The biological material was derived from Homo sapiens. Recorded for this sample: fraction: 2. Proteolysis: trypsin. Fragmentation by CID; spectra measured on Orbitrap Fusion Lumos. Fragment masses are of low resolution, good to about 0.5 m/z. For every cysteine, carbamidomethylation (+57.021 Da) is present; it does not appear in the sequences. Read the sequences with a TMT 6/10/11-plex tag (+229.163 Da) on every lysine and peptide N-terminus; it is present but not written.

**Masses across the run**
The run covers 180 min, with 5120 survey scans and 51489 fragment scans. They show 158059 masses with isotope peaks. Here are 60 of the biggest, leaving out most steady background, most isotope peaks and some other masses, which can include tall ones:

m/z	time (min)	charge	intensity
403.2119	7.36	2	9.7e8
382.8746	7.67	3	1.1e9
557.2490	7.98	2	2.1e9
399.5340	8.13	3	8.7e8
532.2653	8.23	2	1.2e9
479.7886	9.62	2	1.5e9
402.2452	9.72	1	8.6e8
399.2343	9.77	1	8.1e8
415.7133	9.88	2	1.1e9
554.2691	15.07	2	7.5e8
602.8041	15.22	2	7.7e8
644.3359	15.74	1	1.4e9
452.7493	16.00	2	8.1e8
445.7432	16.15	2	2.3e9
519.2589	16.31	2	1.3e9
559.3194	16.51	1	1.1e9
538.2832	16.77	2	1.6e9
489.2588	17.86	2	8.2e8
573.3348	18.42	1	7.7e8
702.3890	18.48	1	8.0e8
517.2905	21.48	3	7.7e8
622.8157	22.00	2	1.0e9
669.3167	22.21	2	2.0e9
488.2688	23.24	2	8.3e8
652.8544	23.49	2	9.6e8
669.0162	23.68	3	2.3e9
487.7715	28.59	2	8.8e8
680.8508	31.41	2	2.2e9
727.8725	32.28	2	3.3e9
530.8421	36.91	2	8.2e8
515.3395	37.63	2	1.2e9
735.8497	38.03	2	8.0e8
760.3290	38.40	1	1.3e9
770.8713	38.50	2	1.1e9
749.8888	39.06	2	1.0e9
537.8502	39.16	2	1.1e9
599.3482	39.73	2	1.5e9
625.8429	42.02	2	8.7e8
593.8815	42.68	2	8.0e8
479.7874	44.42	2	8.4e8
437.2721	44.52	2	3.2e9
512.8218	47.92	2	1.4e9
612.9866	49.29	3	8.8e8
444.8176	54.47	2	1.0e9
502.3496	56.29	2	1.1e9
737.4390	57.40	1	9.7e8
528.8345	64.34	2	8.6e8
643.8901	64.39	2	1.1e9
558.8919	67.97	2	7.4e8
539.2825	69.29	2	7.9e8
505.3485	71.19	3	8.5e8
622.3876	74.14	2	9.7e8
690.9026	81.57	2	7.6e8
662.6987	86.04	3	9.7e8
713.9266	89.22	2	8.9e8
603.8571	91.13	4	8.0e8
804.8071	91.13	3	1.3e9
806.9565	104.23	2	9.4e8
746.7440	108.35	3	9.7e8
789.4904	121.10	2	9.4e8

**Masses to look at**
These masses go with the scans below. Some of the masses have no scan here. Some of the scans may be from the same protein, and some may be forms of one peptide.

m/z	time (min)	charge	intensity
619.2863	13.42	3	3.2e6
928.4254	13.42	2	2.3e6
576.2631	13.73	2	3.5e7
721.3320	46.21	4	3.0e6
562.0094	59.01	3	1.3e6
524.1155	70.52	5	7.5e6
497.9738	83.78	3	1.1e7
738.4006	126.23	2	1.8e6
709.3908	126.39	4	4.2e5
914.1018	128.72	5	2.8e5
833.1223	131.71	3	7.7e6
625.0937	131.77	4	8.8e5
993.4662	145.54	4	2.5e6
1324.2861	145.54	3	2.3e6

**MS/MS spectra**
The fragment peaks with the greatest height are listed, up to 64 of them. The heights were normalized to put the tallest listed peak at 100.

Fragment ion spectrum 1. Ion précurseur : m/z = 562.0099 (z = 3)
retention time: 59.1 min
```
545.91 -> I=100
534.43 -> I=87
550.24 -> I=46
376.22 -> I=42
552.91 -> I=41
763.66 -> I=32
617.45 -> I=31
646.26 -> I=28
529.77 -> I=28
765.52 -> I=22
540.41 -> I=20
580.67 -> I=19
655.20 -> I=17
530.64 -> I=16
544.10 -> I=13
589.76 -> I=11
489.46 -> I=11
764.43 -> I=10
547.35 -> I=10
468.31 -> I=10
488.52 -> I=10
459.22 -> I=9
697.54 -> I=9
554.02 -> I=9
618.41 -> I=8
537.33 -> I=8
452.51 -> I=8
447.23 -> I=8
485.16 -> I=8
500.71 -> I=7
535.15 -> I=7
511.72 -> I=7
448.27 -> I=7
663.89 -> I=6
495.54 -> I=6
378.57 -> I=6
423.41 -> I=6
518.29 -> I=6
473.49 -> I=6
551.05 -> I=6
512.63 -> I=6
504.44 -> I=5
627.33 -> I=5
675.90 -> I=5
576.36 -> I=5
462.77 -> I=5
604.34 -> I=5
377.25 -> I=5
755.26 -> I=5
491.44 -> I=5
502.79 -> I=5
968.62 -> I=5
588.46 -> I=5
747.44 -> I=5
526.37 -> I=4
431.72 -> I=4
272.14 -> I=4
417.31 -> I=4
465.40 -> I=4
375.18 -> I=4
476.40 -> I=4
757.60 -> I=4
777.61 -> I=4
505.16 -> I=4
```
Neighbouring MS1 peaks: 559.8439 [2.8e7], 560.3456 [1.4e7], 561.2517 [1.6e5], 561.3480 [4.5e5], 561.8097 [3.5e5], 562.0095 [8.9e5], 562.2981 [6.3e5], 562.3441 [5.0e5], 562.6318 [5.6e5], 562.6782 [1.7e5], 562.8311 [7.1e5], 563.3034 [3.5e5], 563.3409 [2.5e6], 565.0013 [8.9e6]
Top candidate: QIREPVDLQK
Match probability: 70%
Fragment annotation: b7++ (534.43), y1 (376.22), y3 (617.45), b9-H2O++ or b9-NH3++ (646.26), y7++ (529.77), b9++ or y9-H2O++ (655.20), y3 isotope (618.41), y9++ (663.89), y2 (504.44), b3 (627.33), y1 isotope (377.25)

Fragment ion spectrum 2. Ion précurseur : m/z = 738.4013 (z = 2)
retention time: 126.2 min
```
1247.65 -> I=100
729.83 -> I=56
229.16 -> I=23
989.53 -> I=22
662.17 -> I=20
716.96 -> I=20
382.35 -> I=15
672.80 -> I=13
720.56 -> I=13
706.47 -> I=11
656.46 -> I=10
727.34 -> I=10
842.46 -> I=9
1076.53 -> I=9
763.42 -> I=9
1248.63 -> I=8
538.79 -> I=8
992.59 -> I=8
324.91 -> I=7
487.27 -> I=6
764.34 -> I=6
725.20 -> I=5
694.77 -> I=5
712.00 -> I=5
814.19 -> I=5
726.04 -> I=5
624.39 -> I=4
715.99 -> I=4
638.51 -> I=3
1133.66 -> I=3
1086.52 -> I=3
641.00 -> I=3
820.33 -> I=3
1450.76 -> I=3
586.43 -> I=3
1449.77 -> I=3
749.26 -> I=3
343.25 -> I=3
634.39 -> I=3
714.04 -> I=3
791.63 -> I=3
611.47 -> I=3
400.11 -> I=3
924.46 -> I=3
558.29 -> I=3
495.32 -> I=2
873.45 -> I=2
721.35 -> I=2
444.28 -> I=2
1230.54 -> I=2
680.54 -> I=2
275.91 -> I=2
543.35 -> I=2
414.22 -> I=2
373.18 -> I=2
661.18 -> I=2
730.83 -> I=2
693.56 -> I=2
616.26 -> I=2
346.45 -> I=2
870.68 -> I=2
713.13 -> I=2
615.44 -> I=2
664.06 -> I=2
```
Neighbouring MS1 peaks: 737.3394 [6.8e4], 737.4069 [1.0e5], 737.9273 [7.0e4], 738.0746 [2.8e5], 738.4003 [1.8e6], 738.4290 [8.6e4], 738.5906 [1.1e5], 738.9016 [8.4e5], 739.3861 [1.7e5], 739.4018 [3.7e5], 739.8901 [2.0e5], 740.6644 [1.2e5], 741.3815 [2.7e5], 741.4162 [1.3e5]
Top candidate: ALEIADFSGNPL
Match probability: 99%
Fragment annotation: b10 (1247.65), prec-H2O++ (729.83), y2 (229.16), b7 (989.53), y4-H2O (382.35), b4 (656.46), b5 (727.34), b6 (842.46), b8 (1076.53), b10 isotope (1248.63), y5 (487.27), b4-H2O (638.51), b9 (1133.66), y8 (820.33), y7 (749.26), y3 (343.25), y6 (634.39), y4 (400.11), b10-NH3 (1230.54), b3 (543.35), b2 (414.22), y6-H2O (616.26)

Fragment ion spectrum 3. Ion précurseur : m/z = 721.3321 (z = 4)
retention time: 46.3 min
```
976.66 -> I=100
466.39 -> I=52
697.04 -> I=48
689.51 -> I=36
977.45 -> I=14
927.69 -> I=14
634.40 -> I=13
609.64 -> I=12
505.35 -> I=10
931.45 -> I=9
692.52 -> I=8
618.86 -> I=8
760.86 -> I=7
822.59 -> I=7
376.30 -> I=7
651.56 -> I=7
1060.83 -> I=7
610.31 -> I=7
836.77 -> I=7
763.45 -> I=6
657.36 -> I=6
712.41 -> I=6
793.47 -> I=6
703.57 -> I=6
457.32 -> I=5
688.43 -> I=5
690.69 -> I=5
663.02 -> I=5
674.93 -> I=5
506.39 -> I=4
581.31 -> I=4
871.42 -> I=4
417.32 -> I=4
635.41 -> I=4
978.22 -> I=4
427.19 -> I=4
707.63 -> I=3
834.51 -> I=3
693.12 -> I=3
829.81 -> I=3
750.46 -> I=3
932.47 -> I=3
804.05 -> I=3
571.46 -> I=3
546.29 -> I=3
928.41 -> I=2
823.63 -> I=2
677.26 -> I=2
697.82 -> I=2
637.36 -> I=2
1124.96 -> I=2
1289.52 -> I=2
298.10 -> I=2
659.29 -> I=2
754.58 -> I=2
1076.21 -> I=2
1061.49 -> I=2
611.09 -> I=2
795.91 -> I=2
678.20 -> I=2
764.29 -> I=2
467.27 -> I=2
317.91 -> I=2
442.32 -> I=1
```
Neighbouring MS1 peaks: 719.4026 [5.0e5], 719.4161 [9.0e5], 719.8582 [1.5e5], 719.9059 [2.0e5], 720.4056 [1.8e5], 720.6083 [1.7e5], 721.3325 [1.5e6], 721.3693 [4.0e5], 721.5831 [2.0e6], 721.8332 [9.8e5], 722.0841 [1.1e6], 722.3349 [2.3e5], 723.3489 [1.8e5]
Top candidate: RSEACPCQPDSGS[Phospho]PLPAEEEK
Match probability: 45%
Next best: RSEACPCQPDS[Phospho]GSPLPAEEEK (30%); RS[Phospho]EACPCQPDSGSPLPAEEEK (15%)
Same sequence; the site is what is uncertain.
Fragment annotation (best match): b15++ or y16-H3PO4++ (976.66), prec-H3PO4++++ (697.04), b15-H3PO4++ (927.69), y3 (634.40), b8++ (609.64), y2 (505.35), y6 (931.45), b13-H3PO4++ (822.59), y1 (376.30), y4 (763.45), y2 isotope (506.39), b5++ (417.32), y3 isotope (635.41), y5 (834.51), y6 isotope (932.47), y8++ (571.46), y4 isotope (764.29)

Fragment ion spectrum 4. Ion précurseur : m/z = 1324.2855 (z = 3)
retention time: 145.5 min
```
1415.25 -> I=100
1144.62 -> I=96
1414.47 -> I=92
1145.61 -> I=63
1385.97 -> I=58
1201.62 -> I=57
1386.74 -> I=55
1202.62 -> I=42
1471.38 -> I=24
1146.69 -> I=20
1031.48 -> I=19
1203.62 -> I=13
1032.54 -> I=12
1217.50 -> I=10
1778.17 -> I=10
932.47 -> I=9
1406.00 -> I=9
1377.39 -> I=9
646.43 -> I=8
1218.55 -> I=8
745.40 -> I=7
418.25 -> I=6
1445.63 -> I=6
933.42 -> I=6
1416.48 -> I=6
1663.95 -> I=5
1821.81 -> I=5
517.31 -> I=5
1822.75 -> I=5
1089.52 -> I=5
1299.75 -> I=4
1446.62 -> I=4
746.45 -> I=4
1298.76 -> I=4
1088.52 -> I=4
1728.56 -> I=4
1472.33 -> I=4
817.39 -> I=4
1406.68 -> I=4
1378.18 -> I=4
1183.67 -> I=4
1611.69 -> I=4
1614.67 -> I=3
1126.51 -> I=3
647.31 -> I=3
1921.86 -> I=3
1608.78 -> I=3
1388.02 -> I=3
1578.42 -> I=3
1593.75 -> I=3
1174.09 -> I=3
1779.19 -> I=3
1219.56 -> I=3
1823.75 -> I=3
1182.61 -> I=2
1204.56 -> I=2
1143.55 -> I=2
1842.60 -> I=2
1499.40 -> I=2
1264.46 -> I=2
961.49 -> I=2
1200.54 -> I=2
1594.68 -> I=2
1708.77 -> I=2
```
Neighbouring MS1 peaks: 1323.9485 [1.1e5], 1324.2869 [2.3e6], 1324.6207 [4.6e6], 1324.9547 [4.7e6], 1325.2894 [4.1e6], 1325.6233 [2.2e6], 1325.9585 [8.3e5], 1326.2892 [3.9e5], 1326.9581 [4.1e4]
Top candidate: EESLEDVLGPPPDNDDVVNDFDIEDEVVEVENR
Match probability: 90%
Fragment annotation: b8 (1144.62), y25++ (1414.47), b8 isotope (1145.61), y24++ (1385.97), b9 (1201.62), b9 isotope (1202.62), b7 (1031.48), b7 isotope (1032.54), y10 (1217.50), b6 (932.47), y24-NH3++ or b23++ (1377.39), y5 (646.43), y10 isotope (1218.55), y6 (745.40), y3 (418.25), y12 (1445.63), b6 isotope (933.42), y15 (1821.81), y4 (517.31), y15 isotope (1822.75), y12 isotope (1446.62), y6 isotope (746.45), b10 (1298.76), y9 (1088.52), b5 (817.39), b9-H2O (1183.67), b8-H2O (1126.51), y5 isotope (647.31), y20++ (1182.61), y10-NH3 (1200.54)

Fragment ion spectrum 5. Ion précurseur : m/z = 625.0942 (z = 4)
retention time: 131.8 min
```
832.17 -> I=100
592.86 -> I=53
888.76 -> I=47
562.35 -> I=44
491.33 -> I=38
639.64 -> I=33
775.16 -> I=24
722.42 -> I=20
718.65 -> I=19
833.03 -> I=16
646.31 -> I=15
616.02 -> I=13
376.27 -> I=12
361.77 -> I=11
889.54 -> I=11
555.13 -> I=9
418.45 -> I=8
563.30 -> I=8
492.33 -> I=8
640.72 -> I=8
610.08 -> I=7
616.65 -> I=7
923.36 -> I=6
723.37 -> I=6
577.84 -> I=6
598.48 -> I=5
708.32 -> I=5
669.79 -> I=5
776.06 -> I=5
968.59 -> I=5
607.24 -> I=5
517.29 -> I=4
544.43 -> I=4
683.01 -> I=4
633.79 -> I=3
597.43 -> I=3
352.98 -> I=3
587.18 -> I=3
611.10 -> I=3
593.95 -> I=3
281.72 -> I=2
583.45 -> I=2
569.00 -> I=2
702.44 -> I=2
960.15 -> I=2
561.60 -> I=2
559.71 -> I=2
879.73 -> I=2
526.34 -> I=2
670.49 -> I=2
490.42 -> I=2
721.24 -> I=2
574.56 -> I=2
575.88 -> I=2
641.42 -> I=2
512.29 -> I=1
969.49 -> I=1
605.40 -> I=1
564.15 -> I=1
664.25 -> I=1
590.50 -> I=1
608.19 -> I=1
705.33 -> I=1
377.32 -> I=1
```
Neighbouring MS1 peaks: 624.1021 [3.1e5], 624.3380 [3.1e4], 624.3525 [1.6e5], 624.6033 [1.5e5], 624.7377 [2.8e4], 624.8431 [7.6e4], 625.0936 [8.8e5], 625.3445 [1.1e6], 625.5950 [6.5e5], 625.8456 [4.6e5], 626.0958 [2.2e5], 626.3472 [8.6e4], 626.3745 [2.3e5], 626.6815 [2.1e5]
Top candidate: DVYDYLRPIALNLCADK
Match probability: 99%
Fragment annotation: b12++ (832.17), y13+++ (592.86), y13++ or b13++ (888.76), y3 (562.35), y2 (491.33), b11++ (775.16), y4 or b4 (722.42), b10++ or y16+++ (718.65), y1 (376.27), y4++ or b4++ (361.77), y5++ (418.45), y3 isotope (563.30), y2 isotope (492.33), b7++ (577.84), b14++ (968.59), b3 (607.24), y3-H2O (544.43), b9++ (683.01), y3++ (281.72), b3 isotope (608.19), y1 isotope (377.32)

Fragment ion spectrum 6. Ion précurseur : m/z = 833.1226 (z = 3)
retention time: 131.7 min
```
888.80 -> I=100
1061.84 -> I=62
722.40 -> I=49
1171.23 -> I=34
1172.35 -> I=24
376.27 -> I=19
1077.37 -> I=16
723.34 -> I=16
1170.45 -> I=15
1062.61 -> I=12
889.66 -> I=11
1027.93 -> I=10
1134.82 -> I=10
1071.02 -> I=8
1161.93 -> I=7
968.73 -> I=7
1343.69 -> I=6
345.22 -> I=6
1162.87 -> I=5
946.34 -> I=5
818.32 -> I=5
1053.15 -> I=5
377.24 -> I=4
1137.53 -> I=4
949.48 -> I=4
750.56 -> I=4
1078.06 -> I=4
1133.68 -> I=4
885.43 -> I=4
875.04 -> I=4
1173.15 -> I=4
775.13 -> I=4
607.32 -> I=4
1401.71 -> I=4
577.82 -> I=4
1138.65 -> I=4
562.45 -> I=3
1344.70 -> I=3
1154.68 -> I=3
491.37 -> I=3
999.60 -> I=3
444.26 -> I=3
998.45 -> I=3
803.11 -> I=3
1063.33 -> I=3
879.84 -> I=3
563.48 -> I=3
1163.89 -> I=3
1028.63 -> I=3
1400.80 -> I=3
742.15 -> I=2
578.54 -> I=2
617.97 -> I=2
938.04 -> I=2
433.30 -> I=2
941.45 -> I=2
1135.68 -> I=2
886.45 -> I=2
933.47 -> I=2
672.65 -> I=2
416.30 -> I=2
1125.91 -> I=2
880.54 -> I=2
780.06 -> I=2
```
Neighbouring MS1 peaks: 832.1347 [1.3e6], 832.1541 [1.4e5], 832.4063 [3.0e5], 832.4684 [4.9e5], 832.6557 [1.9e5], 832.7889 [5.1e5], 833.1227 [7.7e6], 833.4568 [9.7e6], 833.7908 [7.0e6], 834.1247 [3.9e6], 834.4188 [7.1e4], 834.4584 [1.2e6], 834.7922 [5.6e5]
Same neutral mass as scan 5, at another charge and at about the same time. Shared peaks include scan 5's b3, b7++, b11++, b14++, y1, y2 and y3.
Top candidate: DVYDYLRPIALNLCADK
Match probability: 99%
Fragment annotation: y13++ or b13++ (888.80), b16++ (1061.84), y4 or b4 (722.40), y1 (376.27), y16++ (1077.37), y7 (1062.61), y15++ (1027.93), b14++ (968.73), y10 (1343.69), b1 (345.22), y1 isotope (377.24), y6 (949.48), y11++ (750.56), y8 (1133.68), b5 (885.43), b11++ (775.13), b3 (607.32), b7++ (577.82), y3 (562.45), y10 isotope (1344.70), b7 (1154.68), y2 (491.37), b2 (444.26), b6 (998.45), b5 isotope (886.45), a2 (416.30)

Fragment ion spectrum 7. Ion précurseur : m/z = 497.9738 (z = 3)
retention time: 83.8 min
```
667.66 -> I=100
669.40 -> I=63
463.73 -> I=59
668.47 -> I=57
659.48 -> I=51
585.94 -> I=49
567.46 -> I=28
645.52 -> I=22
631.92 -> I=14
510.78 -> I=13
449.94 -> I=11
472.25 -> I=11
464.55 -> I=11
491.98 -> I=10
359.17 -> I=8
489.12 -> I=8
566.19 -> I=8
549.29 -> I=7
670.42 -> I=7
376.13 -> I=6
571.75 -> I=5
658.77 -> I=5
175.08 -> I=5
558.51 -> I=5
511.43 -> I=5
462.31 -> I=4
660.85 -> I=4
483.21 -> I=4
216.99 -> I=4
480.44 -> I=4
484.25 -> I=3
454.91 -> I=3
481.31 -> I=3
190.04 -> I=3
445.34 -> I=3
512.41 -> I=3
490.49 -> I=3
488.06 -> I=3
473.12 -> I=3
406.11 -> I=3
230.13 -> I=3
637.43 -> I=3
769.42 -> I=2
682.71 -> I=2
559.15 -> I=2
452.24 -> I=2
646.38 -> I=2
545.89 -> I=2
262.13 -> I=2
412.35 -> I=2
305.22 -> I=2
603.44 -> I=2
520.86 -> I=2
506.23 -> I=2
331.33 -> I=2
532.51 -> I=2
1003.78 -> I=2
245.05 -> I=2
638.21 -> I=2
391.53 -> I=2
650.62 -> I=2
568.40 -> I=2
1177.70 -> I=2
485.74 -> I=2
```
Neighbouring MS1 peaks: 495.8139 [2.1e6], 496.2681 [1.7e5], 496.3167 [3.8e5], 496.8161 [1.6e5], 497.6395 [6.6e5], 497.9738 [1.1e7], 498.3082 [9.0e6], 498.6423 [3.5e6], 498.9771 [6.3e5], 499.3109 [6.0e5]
Top candidate: ELPKPFFR
Match probability: 99%
Fragment annotation: b4++ (463.73), b7++ (659.48), b6++ (585.94), y7++ (567.46), y6++ (510.78), b2 (472.25), prec-H2O+++ (491.98), b1 (359.17), y4 (566.19), y1 (175.08), y5++ (462.31), b2 isotope (473.12), y3-NH3 (452.24), y2-NH3 (305.22)

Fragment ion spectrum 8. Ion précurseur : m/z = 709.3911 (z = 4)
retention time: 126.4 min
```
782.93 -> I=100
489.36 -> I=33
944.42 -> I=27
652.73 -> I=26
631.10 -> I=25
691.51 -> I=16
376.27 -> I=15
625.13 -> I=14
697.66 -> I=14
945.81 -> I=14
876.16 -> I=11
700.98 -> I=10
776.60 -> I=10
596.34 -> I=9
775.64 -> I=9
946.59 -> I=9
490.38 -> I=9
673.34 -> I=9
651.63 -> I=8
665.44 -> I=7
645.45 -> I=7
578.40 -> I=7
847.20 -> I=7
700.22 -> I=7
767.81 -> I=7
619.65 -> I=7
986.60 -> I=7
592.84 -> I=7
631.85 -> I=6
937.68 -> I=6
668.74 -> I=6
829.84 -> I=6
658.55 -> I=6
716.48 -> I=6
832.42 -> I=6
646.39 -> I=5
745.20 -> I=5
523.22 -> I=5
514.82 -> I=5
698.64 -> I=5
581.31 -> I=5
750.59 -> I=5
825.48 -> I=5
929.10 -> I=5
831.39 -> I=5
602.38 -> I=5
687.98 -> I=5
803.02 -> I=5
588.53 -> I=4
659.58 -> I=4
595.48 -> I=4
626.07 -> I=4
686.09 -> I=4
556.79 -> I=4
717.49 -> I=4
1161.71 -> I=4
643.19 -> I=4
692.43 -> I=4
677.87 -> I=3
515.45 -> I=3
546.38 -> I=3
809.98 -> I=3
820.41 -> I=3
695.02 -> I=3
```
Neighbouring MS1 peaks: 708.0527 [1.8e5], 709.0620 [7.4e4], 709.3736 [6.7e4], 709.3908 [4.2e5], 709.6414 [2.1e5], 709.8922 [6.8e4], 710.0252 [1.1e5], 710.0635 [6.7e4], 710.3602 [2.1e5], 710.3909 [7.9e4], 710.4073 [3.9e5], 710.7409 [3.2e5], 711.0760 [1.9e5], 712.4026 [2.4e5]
Top candidate: MEPEDIPTDELKDFNIIK
Match probability: 98%
Fragment annotation: y16+++ (782.93), y2 (489.36), b6 (944.42), y12+++ (631.10), y1 (376.27), y12++ (945.81), y10++ (847.20), b13++ (986.60), b12++ (929.10), b5 (831.39), y3 (602.38)

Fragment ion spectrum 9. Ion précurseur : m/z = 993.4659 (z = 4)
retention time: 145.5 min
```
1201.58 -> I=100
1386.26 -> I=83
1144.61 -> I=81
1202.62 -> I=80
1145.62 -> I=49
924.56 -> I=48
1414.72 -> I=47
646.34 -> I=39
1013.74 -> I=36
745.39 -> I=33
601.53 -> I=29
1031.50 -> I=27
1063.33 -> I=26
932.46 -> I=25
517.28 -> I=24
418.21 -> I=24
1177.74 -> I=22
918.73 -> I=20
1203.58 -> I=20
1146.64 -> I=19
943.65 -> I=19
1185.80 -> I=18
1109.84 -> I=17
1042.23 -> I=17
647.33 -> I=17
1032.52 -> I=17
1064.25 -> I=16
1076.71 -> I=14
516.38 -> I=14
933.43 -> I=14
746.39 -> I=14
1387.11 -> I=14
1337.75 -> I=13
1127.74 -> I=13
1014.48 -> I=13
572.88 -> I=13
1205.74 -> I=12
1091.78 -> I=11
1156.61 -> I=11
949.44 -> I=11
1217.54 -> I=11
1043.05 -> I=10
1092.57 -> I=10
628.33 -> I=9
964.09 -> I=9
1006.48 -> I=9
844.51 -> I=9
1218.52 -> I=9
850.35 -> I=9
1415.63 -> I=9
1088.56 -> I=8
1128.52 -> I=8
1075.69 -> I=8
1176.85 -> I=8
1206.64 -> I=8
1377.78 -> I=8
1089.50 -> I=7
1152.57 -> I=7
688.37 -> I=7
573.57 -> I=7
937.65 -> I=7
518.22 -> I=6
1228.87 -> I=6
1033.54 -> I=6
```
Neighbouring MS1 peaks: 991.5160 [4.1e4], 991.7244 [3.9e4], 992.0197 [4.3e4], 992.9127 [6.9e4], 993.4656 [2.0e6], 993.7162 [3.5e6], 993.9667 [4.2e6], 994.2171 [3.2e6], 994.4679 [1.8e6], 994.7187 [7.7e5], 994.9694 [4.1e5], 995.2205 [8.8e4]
Same neutral mass as scan 4, in a different charge state and at about the same time. The peaks in common include scan 4's b8, b9, y3, y4, y5, y6, y9 and y10.
Top candidate: EESLEDVLGPPPDNDDVVNDFDIEDEVVEVENR
Match probability: 90%
Fragment annotation: b9 (1201.58), b8 (1144.61), b9 isotope (1202.62), b8 isotope (1145.62), y5 (646.34), y6 (745.39), b7 (1031.50), b6 (932.46), y4 (517.28), y3 (418.21), y5 isotope (647.33), b7 isotope (1032.52), b6 isotope (933.43), y6 isotope (746.39), y10 (1217.54), y5-H2O (628.33), y7 (844.51), y10 isotope (1218.52), y9 (1088.56), b18++ (1075.69), y9 isotope (1089.50), b4 (688.37), y4 isotope (518.22)

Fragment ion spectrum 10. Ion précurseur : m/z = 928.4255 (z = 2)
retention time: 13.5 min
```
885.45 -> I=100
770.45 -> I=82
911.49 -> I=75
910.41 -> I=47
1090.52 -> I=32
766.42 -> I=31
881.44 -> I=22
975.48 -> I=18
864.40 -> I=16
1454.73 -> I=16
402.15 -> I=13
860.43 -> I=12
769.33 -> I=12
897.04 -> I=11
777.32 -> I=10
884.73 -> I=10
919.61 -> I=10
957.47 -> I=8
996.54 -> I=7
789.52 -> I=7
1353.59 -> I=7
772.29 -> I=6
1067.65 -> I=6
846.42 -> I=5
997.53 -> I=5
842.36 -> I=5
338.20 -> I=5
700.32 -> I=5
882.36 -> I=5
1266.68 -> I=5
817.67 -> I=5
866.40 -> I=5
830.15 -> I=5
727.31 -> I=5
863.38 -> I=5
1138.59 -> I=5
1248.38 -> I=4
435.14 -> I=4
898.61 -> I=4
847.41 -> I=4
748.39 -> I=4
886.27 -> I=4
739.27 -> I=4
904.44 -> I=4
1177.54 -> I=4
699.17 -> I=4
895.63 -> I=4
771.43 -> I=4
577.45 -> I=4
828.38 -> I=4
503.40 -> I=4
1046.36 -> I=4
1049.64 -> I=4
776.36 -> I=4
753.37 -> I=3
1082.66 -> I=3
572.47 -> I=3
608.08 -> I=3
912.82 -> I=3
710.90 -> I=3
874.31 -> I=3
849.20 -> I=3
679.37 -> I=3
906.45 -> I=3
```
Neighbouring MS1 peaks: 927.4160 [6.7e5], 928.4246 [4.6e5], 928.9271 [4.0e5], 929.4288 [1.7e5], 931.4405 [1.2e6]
Top candidate: GDTSQAADDSASTTGSR
Match probability: 99%
Fragment annotation: b9 (1090.52), y8 (766.42), y9 (881.44), b8 (975.48), y9-NH3 (864.40), y15 (1454.73), b2 or y4-H2O (402.15), b7 (860.43), prec-H2O++ (919.61), b8-H2O (957.47), y10 (996.54), b6 (789.52), y14 (1353.59), y11 (1067.65), y10 isotope (997.53), b5-H2O (700.32), y9 isotope (882.36), y13 (1266.68), y9-H2O (863.38), y12 (1138.59), y8-H2O (748.39), b10 (1177.54), b4-H2O (572.47), y7 (679.37)

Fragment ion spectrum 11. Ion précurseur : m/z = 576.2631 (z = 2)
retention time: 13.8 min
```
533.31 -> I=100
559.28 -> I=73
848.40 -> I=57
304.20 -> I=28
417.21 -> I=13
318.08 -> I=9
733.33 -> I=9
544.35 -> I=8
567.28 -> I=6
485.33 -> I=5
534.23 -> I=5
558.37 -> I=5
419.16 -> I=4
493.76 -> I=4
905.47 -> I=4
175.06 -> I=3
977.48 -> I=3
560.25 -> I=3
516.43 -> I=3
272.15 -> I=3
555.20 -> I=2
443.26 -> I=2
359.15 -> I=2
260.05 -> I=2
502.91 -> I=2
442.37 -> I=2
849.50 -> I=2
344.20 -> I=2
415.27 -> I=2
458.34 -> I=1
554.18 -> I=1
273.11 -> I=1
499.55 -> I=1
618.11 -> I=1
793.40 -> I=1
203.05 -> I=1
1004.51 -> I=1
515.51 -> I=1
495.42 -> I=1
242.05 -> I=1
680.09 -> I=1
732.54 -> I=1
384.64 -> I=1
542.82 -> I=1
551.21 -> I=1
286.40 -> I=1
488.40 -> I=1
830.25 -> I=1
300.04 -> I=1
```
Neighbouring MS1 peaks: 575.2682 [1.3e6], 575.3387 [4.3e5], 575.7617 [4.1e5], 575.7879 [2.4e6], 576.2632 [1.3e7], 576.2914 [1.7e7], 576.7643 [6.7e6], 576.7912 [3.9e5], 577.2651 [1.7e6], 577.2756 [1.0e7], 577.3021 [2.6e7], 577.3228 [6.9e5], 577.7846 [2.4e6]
Top candidate: EVCDDER
Match probability: 99%
Fragment annotation: b5 (848.40), y2 (304.20), b4 (733.33), prec-H2O++ (567.28), y3 (419.16), y1 (175.06), b6 (977.48), b5 isotope (849.50)

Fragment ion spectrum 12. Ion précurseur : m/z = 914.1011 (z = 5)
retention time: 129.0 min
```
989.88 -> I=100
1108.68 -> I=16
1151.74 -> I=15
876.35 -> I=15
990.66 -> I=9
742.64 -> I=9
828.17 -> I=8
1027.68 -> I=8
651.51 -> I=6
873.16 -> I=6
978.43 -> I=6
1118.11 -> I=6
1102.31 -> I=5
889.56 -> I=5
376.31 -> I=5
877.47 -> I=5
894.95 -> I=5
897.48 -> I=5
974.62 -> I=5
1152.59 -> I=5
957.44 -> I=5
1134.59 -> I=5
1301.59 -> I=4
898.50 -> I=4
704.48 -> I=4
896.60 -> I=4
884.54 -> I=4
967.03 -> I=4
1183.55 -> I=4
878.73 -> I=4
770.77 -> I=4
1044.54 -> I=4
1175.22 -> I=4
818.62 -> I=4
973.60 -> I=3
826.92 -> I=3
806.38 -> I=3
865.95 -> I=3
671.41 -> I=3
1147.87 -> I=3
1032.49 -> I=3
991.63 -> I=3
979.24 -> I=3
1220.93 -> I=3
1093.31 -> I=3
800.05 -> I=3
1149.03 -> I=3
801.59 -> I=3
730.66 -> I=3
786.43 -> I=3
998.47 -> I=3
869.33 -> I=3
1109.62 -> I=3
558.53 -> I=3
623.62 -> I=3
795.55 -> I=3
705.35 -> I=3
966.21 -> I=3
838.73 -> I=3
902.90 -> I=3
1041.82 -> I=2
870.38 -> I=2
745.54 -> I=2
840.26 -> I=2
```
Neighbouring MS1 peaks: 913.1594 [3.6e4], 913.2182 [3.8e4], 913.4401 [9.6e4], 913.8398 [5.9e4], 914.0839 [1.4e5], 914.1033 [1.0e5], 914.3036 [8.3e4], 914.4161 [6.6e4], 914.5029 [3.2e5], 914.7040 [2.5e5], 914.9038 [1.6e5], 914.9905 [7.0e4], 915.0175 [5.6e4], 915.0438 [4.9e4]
Top candidate: none found

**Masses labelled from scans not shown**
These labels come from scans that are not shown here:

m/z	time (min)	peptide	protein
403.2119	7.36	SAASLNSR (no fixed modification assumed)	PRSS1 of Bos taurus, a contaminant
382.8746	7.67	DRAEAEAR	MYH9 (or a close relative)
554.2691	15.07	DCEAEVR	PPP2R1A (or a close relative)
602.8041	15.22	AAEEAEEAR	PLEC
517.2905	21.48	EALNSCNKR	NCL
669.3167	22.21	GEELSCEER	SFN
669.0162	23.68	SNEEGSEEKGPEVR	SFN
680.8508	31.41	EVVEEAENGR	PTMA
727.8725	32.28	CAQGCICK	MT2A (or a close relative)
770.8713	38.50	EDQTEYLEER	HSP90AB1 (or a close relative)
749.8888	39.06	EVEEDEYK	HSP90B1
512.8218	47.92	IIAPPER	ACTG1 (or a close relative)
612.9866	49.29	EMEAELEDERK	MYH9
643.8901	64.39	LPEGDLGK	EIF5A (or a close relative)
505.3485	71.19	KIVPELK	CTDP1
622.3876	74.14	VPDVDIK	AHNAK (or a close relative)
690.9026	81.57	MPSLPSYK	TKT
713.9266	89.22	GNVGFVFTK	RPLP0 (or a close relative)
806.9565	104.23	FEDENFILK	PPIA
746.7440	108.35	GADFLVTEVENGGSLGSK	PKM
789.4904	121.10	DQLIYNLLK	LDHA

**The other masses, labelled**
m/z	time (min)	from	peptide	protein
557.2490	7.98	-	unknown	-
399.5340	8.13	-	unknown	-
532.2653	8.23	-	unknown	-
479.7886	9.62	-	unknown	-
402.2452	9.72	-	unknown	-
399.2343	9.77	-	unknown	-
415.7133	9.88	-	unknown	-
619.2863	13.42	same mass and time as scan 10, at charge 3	GDTSQAADDSASTTGSR	ZBTB1
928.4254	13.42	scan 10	GDTSQAADDSASTTGSR	ZBTB1
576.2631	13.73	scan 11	EVCDDER	PPP4R1
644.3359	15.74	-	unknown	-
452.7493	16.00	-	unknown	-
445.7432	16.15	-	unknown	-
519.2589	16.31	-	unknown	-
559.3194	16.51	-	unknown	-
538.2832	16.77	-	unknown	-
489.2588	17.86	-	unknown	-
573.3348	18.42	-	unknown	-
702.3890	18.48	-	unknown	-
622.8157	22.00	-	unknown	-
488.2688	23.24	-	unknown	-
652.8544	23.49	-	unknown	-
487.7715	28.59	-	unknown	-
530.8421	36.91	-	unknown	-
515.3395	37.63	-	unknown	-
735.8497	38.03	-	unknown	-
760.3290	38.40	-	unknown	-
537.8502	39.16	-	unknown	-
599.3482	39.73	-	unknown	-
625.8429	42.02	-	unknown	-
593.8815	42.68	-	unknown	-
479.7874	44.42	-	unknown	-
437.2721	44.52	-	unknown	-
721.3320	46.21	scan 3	RSEACPCQPDSGS[Phospho]PLPAEEEK (site uncertain)	SCRIB
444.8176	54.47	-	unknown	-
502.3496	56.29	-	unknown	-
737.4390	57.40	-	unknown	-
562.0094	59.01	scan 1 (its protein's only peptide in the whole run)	QIREPVDLQK (uncertain)	ZNF148, if the peptide is right (rests on one peptide)
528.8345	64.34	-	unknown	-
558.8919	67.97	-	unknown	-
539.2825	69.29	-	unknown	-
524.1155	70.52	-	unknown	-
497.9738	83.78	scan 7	ELPKPFFR	SCRIB
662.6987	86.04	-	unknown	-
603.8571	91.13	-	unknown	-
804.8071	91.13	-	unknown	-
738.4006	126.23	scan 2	ALEIADFSGNPL	SCRIB
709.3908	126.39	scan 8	MEPEDIPTDELKDFNIIK	ZBTB1
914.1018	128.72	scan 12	unknown	-
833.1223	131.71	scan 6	DVYDYLRPIALNLCADK	PPP4R1
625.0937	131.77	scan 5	DVYDYLRPIALNLCADK	PPP4R1
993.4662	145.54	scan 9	EESLEDVLGPPPDNDDVVNDFDIEDEVVEVENR	UBLCP1
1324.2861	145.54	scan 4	EESLEDVLGPPPDNDDVVNDFDIEDEVVEVENR	UBLCP1

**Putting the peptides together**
- Scans 2, 3 and 7: 3 peptides of Protein scribble homolog (SCRIB, Q14160). These scans cover residues 50-57, 106-117 and 492-512 of its 1655 residues.
- Scans 5, 6 and 11: 2 peptides of Serine/threonine-protein phosphatase 4 regulatory subunit 1 (PPP4R1, Q8TF05). These scans cover residues 76-82 and 777-793 of its 950 residues.
- Scans 8 and 10: 2 peptides of Zinc finger and BTB domain-containing protein 1 (ZBTB1, Q9Y2K1). These scans cover residues 286-302 and 329-346 of its 713 residues.